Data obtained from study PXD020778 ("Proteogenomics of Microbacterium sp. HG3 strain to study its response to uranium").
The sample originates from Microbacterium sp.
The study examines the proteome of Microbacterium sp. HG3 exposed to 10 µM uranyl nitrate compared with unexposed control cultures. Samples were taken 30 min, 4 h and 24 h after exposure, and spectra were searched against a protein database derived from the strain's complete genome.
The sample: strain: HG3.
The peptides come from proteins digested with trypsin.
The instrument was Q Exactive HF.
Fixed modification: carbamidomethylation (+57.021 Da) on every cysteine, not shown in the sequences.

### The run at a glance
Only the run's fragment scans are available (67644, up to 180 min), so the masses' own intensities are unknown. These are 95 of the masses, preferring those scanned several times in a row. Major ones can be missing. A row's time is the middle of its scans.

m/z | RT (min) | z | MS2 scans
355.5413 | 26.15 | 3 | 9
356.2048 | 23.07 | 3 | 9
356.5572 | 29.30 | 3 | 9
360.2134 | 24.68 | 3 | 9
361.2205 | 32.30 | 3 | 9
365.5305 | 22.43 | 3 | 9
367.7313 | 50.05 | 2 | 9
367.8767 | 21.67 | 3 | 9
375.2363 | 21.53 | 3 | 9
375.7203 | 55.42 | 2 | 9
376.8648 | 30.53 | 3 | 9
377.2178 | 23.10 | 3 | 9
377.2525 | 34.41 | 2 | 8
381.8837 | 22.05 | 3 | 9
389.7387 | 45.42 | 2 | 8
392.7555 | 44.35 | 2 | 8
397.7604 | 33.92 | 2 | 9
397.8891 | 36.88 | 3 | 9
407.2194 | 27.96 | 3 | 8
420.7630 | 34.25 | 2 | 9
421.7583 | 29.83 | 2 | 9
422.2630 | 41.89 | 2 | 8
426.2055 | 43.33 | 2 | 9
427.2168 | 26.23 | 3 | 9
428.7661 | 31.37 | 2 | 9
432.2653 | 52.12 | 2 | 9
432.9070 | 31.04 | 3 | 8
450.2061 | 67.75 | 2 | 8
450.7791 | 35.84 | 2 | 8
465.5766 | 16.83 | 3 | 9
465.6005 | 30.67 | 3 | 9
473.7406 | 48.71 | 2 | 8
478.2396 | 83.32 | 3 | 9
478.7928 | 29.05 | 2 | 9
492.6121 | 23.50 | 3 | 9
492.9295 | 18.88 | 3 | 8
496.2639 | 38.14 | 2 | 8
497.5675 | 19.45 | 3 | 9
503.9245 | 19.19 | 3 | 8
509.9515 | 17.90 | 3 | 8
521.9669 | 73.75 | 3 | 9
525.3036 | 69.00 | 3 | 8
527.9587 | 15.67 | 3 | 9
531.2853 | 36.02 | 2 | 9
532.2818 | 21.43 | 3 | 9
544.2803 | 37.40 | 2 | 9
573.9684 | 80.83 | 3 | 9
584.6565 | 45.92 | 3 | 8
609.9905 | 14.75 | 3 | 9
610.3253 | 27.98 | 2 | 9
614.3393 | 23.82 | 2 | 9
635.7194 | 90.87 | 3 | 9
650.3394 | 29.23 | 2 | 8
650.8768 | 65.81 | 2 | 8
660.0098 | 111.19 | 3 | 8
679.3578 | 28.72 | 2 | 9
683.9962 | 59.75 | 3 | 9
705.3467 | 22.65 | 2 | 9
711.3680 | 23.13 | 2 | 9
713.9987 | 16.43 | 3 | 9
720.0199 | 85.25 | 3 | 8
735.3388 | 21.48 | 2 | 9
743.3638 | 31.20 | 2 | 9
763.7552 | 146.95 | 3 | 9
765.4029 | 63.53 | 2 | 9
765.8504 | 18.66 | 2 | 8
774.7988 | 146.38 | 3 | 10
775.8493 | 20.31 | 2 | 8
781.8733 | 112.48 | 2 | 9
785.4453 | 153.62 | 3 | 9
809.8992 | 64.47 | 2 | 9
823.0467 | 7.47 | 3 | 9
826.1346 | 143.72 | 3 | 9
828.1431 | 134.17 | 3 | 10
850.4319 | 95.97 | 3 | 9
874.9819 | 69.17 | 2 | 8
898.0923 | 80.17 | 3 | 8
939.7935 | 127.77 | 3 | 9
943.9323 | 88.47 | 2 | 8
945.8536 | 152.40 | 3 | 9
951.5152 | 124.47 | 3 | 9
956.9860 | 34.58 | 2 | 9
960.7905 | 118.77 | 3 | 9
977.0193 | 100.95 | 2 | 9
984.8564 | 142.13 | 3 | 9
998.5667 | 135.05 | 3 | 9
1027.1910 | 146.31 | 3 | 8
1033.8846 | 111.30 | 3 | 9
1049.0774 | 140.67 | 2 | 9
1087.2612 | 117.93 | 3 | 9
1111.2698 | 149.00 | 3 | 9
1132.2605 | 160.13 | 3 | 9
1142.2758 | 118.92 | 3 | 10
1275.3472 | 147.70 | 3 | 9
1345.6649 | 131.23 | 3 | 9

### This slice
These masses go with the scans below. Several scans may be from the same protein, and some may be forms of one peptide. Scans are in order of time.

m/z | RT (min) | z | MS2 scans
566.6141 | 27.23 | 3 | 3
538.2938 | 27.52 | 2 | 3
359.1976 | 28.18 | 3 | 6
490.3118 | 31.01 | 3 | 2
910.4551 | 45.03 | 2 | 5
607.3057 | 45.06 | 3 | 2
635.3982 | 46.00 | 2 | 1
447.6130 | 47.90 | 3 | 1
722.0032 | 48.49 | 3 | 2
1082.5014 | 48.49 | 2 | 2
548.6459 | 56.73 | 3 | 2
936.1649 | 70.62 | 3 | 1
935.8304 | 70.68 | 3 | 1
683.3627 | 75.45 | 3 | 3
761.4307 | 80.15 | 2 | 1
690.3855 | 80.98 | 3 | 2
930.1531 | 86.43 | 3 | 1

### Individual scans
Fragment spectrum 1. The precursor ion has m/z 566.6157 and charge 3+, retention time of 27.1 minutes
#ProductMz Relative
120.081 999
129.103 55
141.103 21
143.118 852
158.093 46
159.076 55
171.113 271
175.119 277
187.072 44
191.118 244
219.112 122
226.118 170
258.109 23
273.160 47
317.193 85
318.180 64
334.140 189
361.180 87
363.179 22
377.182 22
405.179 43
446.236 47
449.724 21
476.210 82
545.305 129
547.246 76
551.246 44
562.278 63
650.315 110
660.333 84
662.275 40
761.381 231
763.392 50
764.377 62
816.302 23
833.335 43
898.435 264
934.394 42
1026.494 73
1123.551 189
Putative peptide: AVFADAPQHTDVEAAR, almost certain
Annotated peaks: 120.081 -> immonium F, 143.118 -> a2, 175.119 -> y1, 171.113 -> b2, 898.435 -> y8, 191.118 -> int FA-28, 761.381 -> y7, 334.140 -> int FAD, 1123.551 -> y10, 226.118 -> int PQ, 545.305 -> y5, 219.112 -> int FA, 317.193 -> y3, 660.333 -> y6, 1026.494 -> y9, 318.180 -> b3, 562.278 -> y10^2, 159.076 -> int AD-28, 273.160 -> y5^2, 446.236 -> y4, 158.093 -> y1-17, 187.072 -> int AD, 405.179 -> int FADA, 258.109 -> int ADA, 363.179 -> int PQH, 449.724 -> y8^2

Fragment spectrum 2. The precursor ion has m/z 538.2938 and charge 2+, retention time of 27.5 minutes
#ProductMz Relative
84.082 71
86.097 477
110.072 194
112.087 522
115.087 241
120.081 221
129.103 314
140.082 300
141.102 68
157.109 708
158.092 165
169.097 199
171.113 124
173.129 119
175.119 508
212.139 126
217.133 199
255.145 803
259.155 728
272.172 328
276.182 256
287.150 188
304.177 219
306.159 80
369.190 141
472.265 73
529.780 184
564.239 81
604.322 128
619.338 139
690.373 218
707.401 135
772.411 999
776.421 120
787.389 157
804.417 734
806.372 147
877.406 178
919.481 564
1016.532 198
Putative peptide: RFPAFANPR, almost certain
Source protein: DNA ligase (ligA, A0AAJ5SGP7, Microbacterium maritypicum)
Annotated peaks: 772.411 -> y7, 255.145 -> y2-17, 804.417 -> b7, 157.109 -> y1-18, 919.481 -> y8, 112.087 -> immonium R-17, 175.119 -> y1, 272.172 -> y2, 276.182 -> a2, 120.081 -> immonium F, 304.177 -> b2, 690.373 -> b6, 169.097 -> int PA, 287.150 -> b2-17, 529.780 -> precursor-17^2, 158.092 -> y1-17, 787.389 -> b7-17, 369.190 -> y3-17, 619.338 -> b5, 604.322 -> y5, 776.421 -> a7, 472.265 -> b4, 141.102 -> int PA-28

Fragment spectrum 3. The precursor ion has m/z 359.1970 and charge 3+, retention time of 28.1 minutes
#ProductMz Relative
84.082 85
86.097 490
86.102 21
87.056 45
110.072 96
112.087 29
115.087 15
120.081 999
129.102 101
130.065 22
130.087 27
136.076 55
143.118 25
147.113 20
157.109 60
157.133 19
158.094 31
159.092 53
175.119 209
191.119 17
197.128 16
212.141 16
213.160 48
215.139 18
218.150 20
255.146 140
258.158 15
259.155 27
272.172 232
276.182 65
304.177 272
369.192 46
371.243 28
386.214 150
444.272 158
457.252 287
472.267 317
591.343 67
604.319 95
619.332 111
Same neutral mass as scan 2, in a different charge state. Shared peaks include scan 2's b2, b4, b5, y1, y2 and y5.
Putative peptide: RFPAFANPR, almost certain
Source protein: DNA ligase (ligA, A0AAJ5SGP7, Microbacterium maritypicum)
Annotated peaks: 120.081 -> immonium F, 472.267 -> b4, 457.252 -> y4, 304.177 -> b2, 272.172 -> y2, 175.119 -> y1, 444.272 -> a4, 386.214 -> y3, 255.146 -> y2-17, 619.332 -> b5, 604.319 -> y5, 591.343 -> a5, 276.182 -> a2, 157.109 -> y1-18, 369.192 -> y3-17, 87.056 -> immonium N, 158.094 -> y1-17, 112.087 -> immonium R-17

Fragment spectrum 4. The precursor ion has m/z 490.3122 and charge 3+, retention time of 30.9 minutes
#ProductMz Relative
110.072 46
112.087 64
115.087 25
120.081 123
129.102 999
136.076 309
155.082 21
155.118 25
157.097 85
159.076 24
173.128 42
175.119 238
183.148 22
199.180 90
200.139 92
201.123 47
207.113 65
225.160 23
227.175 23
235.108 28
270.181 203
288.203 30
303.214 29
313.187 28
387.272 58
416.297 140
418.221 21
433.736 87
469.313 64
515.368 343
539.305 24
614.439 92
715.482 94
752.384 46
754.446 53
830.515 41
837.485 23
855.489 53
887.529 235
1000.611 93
Putative peptide: AKGVLIGDTVVLRK, almost certain
Source protein: DNA ligase (ligA, A0AAJ5SGP7, Microbacterium maritypicum)
Annotated peaks: 129.102 -> y1-18, 515.368 -> y4, 887.529 -> y8, 270.181 -> int GVL, 416.297 -> y3, 715.482 -> y6, 1000.611 -> y9, 200.139 -> b2, 614.439 -> y5, 112.087 -> immonium R-17, 469.313 -> b5, 855.489 -> b9, 754.446 -> b8, 830.515 -> y7, 303.214 -> y2, 837.485 -> b9-18

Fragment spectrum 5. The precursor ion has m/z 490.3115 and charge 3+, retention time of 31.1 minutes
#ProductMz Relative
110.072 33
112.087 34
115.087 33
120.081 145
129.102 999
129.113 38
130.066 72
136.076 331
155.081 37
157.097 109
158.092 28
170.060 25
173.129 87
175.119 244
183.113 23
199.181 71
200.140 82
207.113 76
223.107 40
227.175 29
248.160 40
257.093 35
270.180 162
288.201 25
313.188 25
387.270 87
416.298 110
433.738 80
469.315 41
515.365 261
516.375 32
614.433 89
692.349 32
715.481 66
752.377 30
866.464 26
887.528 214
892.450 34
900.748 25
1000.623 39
Same precursor as scan 4 and at about the same time. Recurring here: scan 4's b2, b5, y3, y4, y5, y6, y8 and y9.
Putative peptide: AKGVLIGDTVVLRK, almost certain
Source protein: DNA ligase (ligA, A0AAJ5SGP7, Microbacterium maritypicum)
Annotated peaks: 129.102 -> y1-18, 515.365 -> y4, 887.528 -> y8, 270.180 -> int GVL, 416.298 -> y3, 614.433 -> y5, 200.140 -> b2, 715.481 -> y6, 469.315 -> b5, 1000.623 -> y9, 129.113 -> immonium R, 112.087 -> immonium R-17, 183.113 -> b2-17

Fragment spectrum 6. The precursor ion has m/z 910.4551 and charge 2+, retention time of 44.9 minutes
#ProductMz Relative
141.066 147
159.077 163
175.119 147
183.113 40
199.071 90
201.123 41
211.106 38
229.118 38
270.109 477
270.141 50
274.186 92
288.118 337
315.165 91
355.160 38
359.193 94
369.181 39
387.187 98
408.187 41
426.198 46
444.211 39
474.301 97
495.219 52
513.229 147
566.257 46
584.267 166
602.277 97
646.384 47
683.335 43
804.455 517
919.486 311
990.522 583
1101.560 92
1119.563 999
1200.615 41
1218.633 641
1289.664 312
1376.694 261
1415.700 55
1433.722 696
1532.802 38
Putative peptide: ASEVGSAVEADGTTASIVR, almost certain
Annotated peaks: 1119.563 -> y11, 1433.722 -> y15, 1218.633 -> y12, 990.522 -> y10, 804.455 -> y8, 270.109 -> b3-18, 288.118 -> b3, 1289.664 -> y13, 919.486 -> y9, 1376.694 -> y14, 584.267 -> b7-18, 159.077 -> b2, 175.119 -> y1, 513.229 -> b6-18, 141.066 -> b2-18, 387.187 -> b4, 602.277 -> b7, 474.301 -> y4, 359.193 -> a4, 1101.560 -> y11-18, 274.186 -> y2, 315.165 -> int VGSA, 1415.700 -> y15-18, 646.384 -> y6, 426.198 -> b5-18, 683.335 -> b8-18, 1200.615 -> y12-18, 201.123 -> int SI, 183.113 -> int SI-18, 369.181 -> b4-18, 444.211 -> b5, 211.106 -> int EV-18, 1532.802 -> y16, 229.118 -> int EV

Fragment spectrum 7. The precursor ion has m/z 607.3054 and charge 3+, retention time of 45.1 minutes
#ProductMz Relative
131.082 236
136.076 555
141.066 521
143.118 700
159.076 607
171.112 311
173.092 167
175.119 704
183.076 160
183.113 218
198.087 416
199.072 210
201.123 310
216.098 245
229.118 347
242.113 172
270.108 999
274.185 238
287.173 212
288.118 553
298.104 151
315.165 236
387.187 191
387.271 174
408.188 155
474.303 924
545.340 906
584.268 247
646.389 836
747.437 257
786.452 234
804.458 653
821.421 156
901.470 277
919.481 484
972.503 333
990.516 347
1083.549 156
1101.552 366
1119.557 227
The same neutral mass as scan 6, at another charge and at about the same time. Recurring here: scan 6's y1, y2, y4, y6, y8, y9, y10 and y11.
Putative peptide: ASEVGSAVEADGTTASIVR, almost certain
Annotated peaks: 270.108 -> b3-18, 474.303 -> y4, 545.340 -> y5, 646.389 -> y6, 175.119 -> y1, 143.118 -> int AV-28, 804.458 -> y8, 159.076 -> b2, 288.118 -> b3, 141.066 -> b2-18, 919.481 -> y9, 198.087 -> int GSA-18, 1101.552 -> y11-18, 229.118 -> int EV, 990.516 -> y10, 972.503 -> y10-18, 171.112 -> int AV, 201.123 -> int SI, 901.470 -> y9-18, 747.437 -> y7, 584.268 -> b7-18, 216.098 -> int GSA, 274.185 -> y2, 131.082 -> a2, 315.165 -> int VGSA, 786.452 -> y8-18, 1119.557 -> y11, 183.113 -> int SI-18, 387.187 -> b4, 387.271 -> y3, 173.092 -> int TA

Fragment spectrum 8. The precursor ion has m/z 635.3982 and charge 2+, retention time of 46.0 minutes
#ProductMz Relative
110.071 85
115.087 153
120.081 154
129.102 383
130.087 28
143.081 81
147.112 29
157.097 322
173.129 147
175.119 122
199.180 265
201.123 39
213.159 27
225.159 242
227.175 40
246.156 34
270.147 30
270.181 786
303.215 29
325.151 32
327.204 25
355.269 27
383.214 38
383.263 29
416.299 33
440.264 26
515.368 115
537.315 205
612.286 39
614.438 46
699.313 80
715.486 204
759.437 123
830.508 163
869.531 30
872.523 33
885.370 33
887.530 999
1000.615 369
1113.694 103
Against scan 5, this peptide measures about 199.13 Da lighter. Shared peaks include scan 5's y3, y4, y5, y6, y8 and y9. Moved by the same mass: scan 5's b5 to 270.181 (b3 here).
Putative peptide: GVLIGDTVVLRK, almost certain
Source protein: DNA ligase (ligA, A0AAJ5SGP7, Microbacterium maritypicum)
Annotated peaks: 887.530 -> y8, 270.181 -> b3, 129.102 -> a2, 1000.615 -> y9, 157.097 -> b2, 199.180 -> int LI-28, 715.486 -> y6, 830.508 -> y7, 173.129 -> int TV-28, 515.368 -> y4, 1113.694 -> y10, 614.438 -> y5, 227.175 -> int LI, 201.123 -> int TV, 416.299 -> y3, 869.531 -> y8-18, 147.112 -> y1, 383.263 -> b4, 303.215 -> y2, 130.087 -> y1-17, 355.269 -> a4, 213.159 -> int VL

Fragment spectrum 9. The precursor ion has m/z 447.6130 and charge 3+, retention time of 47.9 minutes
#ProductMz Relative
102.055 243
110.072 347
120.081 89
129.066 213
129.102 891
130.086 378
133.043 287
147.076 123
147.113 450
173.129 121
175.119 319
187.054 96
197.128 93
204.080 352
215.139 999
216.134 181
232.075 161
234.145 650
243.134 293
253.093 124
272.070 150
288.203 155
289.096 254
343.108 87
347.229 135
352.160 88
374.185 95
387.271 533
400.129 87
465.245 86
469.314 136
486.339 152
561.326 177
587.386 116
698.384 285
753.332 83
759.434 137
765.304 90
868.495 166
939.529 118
Against scan 5, this peptide measures about 128.10 Da lighter. The peaks in common include that scan's b5. Shifted by that mass: scan 5's y3 to 288.203 (y2 here), y4 to 387.271 (y3 here), y5 to 486.339 (y4 here), y6 to 587.386 (y5 here), y8 to 759.434 (y7 here).
Putative peptide: AKGVLIGDTVVLR, almost certain
Source protein: DNA ligase (ligA, A0AAJ5SGP7, Microbacterium maritypicum)
Annotated peaks: 387.271 -> y3, 175.119 -> y1, 288.203 -> y2, 486.339 -> y4, 759.434 -> y7, 469.314 -> b5, 587.386 -> y5

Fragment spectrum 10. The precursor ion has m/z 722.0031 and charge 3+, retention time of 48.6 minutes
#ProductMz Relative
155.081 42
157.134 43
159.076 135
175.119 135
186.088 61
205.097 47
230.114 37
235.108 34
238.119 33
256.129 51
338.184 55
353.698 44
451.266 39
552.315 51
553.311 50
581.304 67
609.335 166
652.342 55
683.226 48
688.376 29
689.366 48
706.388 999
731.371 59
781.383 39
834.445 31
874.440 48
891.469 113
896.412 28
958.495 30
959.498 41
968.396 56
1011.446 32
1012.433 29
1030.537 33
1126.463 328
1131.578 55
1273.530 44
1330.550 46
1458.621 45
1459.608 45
Putative peptide: SAATLHAEDDDFGQPGTLYR, almost certain
Annotated peaks: 706.388 -> y6, 1126.463 -> b11, 609.335 -> y5, 159.076 -> b2, 175.119 -> y1, 891.469 -> y8, 581.304 -> b6, 186.088 -> int GQ, 338.184 -> y2, 652.342 -> b7, 256.129 -> int PGT, 552.315 -> y4, 553.311 -> a6, 689.366 -> y6-17, 874.440 -> y8-17, 205.097 -> int FG, 1330.550 -> b13, 1458.621 -> b14, 353.698 -> y6^2, 1273.530 -> b12, 155.081 -> int PG, 451.266 -> y3, 781.383 -> b8, 230.114 -> b3, 238.119 -> int PGT-18, 1011.446 -> b10, 834.445 -> y7, 688.376 -> y6-18, 896.412 -> b9

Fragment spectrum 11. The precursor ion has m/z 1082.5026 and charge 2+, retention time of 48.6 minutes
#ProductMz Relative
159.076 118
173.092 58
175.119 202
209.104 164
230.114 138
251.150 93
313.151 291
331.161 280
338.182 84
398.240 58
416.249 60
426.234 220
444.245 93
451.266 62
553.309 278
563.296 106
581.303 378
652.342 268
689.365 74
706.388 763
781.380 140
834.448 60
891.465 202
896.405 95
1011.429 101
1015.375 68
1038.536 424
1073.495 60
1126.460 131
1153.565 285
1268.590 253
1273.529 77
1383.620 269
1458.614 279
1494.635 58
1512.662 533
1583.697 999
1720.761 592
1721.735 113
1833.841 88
The same neutral mass as scan 10, at another charge and at about the same time. The peaks in common include scan 10's b12, b14, y1, y2, y3, y6, y7 and y8.
Putative peptide: SAATLHAEDDDFGQPGTLYR, almost certain
Annotated peaks: 1583.697 -> y14, 706.388 -> y6, 1720.761 -> y15, 1512.662 -> y13, 1038.536 -> y9, 581.303 -> b6, 313.151 -> b4-18, 1153.565 -> y10, 331.161 -> b4, 1458.614 -> b14, 553.309 -> a6, 1383.620 -> y12, 652.342 -> b7, 1268.590 -> y11, 426.234 -> b5-18, 891.465 -> y8, 175.119 -> y1, 209.104 -> int HA, 781.380 -> b8, 230.114 -> b3, 1126.460 -> b11, 159.076 -> b2, 563.296 -> b6-18, 1011.429 -> b10, 896.405 -> b9, 251.150 -> int LH, 444.245 -> b5, 1833.841 -> y16, 338.182 -> y2, 1273.529 -> b12, 689.365 -> y6-17, 451.266 -> y3, 1073.495 -> precursor-18^2, 416.249 -> a5, 834.448 -> y7, 1494.635 -> y13-18, 173.092 -> int AT

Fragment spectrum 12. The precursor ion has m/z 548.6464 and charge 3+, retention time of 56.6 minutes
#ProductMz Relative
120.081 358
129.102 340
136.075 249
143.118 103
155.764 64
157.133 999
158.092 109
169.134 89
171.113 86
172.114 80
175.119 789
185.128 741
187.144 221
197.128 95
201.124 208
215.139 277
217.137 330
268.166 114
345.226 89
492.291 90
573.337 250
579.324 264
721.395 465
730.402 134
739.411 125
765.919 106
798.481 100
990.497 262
Putative peptide: IATIVRGPDAASFGIR, almost certain
Source protein: NADP-dependent oxidoreductase (F6W70_04460, A0AAD3ZZ67, Microbacterium maritypicum)
Annotated peaks: 157.133 -> a2, 175.119 -> y1, 185.128 -> b2, 721.395 -> y7, 120.081 -> immonium F, 215.139 -> int TI, 579.324 -> y5, 990.497 -> y10, 187.144 -> int TI-28, 730.402 -> y14^2, 268.166 -> b3-18, 158.092 -> y1-17, 765.919 -> y15^2, 143.118 -> int GI-28, 197.128 -> int TI-18, 492.291 -> y4, 345.226 -> y3, 171.113 -> int GI

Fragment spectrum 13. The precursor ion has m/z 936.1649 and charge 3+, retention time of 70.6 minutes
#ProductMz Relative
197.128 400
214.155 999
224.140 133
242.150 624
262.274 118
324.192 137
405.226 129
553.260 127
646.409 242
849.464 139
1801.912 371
Putative peptide: QLVDGGVVVHPGPDALQYAQDKIVMR picked at isotope +1, about even
Annotated peaks: 214.155 -> a2, 242.150 -> b2, 1801.912 -> y16, 646.409 -> y5, 324.192 -> b3-17, 224.140 -> b2-18, 405.226 -> y3, 553.260 -> b6-17

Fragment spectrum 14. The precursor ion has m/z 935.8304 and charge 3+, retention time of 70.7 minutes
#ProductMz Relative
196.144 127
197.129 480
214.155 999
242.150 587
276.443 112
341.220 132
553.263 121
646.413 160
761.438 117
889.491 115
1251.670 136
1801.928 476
Putative peptide: QLVDGGVVVHPGPDALQYAQDKIVMR, highly likely
Annotated peaks: 214.155 -> a2, 242.150 -> b2, 1801.928 -> y16, 646.413 -> y5, 1251.670 -> y10, 341.220 -> b3, 553.263 -> b6-17, 761.438 -> y6, 889.491 -> y7

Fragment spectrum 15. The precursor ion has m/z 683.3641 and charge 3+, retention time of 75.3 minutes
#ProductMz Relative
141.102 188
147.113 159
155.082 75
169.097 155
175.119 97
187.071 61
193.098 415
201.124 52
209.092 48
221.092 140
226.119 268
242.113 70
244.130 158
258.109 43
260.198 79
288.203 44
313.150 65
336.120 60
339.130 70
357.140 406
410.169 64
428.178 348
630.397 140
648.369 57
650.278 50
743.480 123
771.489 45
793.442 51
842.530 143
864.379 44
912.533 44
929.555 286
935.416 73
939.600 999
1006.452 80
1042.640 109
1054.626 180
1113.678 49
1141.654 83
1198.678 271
Putative peptide: GYDKGEVDAALSALRNQLK, almost certain
Annotated peaks: 193.098 -> a2, 929.555 -> y8, 147.113 -> y1, 842.530 -> y7, 221.092 -> b2, 1042.640 -> y9, 1006.452 -> b10, 260.198 -> y2, 935.416 -> b9, 336.120 -> b3, 650.278 -> b6, 1113.678 -> y10, 771.489 -> y6, 912.533 -> y8-17, 864.379 -> b8, 258.109 -> int DAA
Likely also present: APGSDPVITQLLR, 2+, precursor 683.89. Ions: 169.097 -> b2, 175.119 -> y1, 226.119 -> b3, 288.203 -> y2, 313.150 -> b4, 428.178 -> b5, 630.397 -> y5, 743.480 -> y6, 939.600 -> y8, 1054.626 -> y9, 1141.654 -> y10, 1198.678 -> y11

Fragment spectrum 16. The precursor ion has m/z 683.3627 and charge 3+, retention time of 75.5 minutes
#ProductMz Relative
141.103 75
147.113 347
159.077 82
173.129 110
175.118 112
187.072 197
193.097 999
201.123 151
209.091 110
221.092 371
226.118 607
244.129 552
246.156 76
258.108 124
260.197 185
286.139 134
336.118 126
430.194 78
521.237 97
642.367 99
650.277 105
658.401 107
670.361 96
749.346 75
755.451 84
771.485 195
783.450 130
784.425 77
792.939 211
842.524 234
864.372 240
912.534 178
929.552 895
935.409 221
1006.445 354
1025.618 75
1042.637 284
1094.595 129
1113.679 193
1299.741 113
Same precursor as scan 15 and at about the same time. The peaks in common include that scan's b10, y1, y2, y6, y7, y8, y9 and y10.
Putative peptide: GYDKGEVDAALSALRNQLK, almost certain
Annotated peaks: 193.097 -> a2, 929.552 -> y8, 244.129 -> int DK, 221.092 -> b2, 1006.445 -> b10, 147.113 -> y1, 1042.637 -> y9, 864.372 -> b8, 842.524 -> y7, 935.409 -> b9, 792.939 -> y15^2, 187.072 -> int GE, 771.485 -> y6, 1113.679 -> y10, 260.197 -> y2, 912.534 -> y8-17, 201.123 -> int LS, 286.139 -> int GEV, 336.118 -> b3, 258.108 -> int DAA, 1299.741 -> y12, 173.129 -> int LS-28, 658.401 -> y5, 650.277 -> b6, 521.237 -> b5, 159.077 -> int SA, 430.194 -> int DKGE, 784.425 -> y15-17^2, 749.346 -> b7, 1025.618 -> y9-17

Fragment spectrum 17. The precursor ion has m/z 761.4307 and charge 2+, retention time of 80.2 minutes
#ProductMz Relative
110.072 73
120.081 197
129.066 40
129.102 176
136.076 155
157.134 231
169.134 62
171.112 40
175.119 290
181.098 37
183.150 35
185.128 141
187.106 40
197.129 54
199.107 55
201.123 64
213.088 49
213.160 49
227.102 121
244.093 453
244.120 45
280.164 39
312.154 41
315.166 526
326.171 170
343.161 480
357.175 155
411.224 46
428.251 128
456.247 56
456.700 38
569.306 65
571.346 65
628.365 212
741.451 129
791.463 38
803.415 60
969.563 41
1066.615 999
Putative peptide: AGDVIPEVLGPVVEK, almost certain
Source protein: DNA ligase (ligA, A0AAJ5SGP7, Microbacterium maritypicum)
Annotated peaks: 1066.615 -> y10, 315.166 -> a4, 343.161 -> b4, 244.093 -> b3, 628.365 -> y6, 129.102 -> y1-18, 326.171 -> int PEV, 741.451 -> y7, 428.251 -> a5, 227.102 -> int PE, 571.346 -> y5, 169.134 -> int PV-28, 456.247 -> b5, 199.107 -> int PE-28, 197.129 -> int PV, 213.160 -> int VI, 969.563 -> y9, 171.112 -> int LG, 129.066 -> b2

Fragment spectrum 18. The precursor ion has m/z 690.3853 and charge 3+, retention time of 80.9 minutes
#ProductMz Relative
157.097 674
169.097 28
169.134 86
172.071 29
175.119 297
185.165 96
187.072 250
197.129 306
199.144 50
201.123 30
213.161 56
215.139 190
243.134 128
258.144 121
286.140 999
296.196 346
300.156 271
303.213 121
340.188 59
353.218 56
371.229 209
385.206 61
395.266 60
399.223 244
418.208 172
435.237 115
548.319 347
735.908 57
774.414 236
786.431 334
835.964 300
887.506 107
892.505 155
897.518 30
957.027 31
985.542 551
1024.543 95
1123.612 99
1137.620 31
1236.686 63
Putative peptide: VGEIVTENALRLPEIPYR, almost certain
Source protein: DNA ligase (ligA, A0AAJ5SGP7, Microbacterium maritypicum)
Annotated peaks: 286.140 -> b3, 157.097 -> b2, 985.542 -> y17^2, 548.319 -> y4, 786.431 -> y13^2, 835.964 -> y14^2, 175.119 -> y1, 300.156 -> int GEI, 187.072 -> int GE, 399.223 -> b4, 774.414 -> y6, 371.229 -> a4, 215.139 -> int EI-28, 418.208 -> y3-17, 892.505 -> y15^2, 243.134 -> int EI, 258.144 -> a3, 435.237 -> y3, 887.506 -> y7, 185.165 -> int IV-28, 340.188 -> int LPE, 735.908 -> y12^2, 213.161 -> int IV, 957.027 -> y16^2, 201.123 -> int VT

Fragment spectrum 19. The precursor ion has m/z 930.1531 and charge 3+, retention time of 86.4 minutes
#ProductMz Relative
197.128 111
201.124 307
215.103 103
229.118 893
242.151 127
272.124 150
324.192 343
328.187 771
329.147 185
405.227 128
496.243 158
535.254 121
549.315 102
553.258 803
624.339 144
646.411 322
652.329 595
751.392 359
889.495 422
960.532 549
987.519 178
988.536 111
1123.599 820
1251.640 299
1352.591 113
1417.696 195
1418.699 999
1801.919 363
Compared with scan 14, this peptide measures about 17.03 Da lighter. Recurring here: that scan's y5, y7 and y16. Moved by the same mass: that scan's b3 to 324.192.
Putative peptide: [Gln->pyro-Glu]-QLVDGGVVVHPGPDALQYAQDKIVMR, highly likely
Annotated peaks: 1123.599 -> y9, 553.258 -> b6, 328.187 -> int LVD, 652.329 -> b7, 960.532 -> y8, 889.495 -> y7, 1801.919 -> y16, 751.392 -> b8, 324.192 -> b3, 646.411 -> y5, 1251.640 -> y10, 329.147 -> int VDGG, 987.519 -> b10, 496.243 -> b5, 272.124 -> int VDG, 405.227 -> y3, 242.151 -> int LQ, 535.254 -> b6-18, 197.128 -> a2, 215.103 -> int VD

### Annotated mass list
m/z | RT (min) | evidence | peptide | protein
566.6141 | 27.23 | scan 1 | AVFADAPQHTDVEAAR | -
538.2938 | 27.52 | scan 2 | RFPAFANPR | ligA
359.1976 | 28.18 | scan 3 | RFPAFANPR | ligA
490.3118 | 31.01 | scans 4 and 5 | AKGVLIGDTVVLRK | ligA
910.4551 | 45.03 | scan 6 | ASEVGSAVEADGTTASIVR | -
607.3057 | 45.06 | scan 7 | ASEVGSAVEADGTTASIVR | -
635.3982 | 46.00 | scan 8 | GVLIGDTVVLRK | ligA
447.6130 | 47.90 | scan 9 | AKGVLIGDTVVLR | ligA
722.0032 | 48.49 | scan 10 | SAATLHAEDDDFGQPGTLYR | -
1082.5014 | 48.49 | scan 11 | SAATLHAEDDDFGQPGTLYR | -
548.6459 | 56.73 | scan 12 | IATIVRGPDAASFGIR | NADP-dependent oxidoreductase (A0AAD3ZZ67)
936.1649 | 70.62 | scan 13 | QLVDGGVVVHPGPDALQYAQDKIVMR picked at isotope +1 (uncertain) | -
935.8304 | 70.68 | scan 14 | QLVDGGVVVHPGPDALQYAQDKIVMR | -
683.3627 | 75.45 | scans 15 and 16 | GYDKGEVDAALSALRNQLK | -
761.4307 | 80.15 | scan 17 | AGDVIPEVLGPVVEK | ligA
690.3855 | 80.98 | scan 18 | VGEIVTENALRLPEIPYR | ligA
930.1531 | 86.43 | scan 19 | [Gln->pyro-Glu]-QLVDGGVVVHPGPDALQYAQDKIVMR | -

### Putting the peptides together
- Scans 2, 3, 4, 5, 8, 9, 17 and 18: 6 peptides of DNA ligase (ligA, A0AAJ5SGP7, Microbacterium maritypicum). These scans cover residues 145-162, 229-237 and 411-439 of its 777 residues.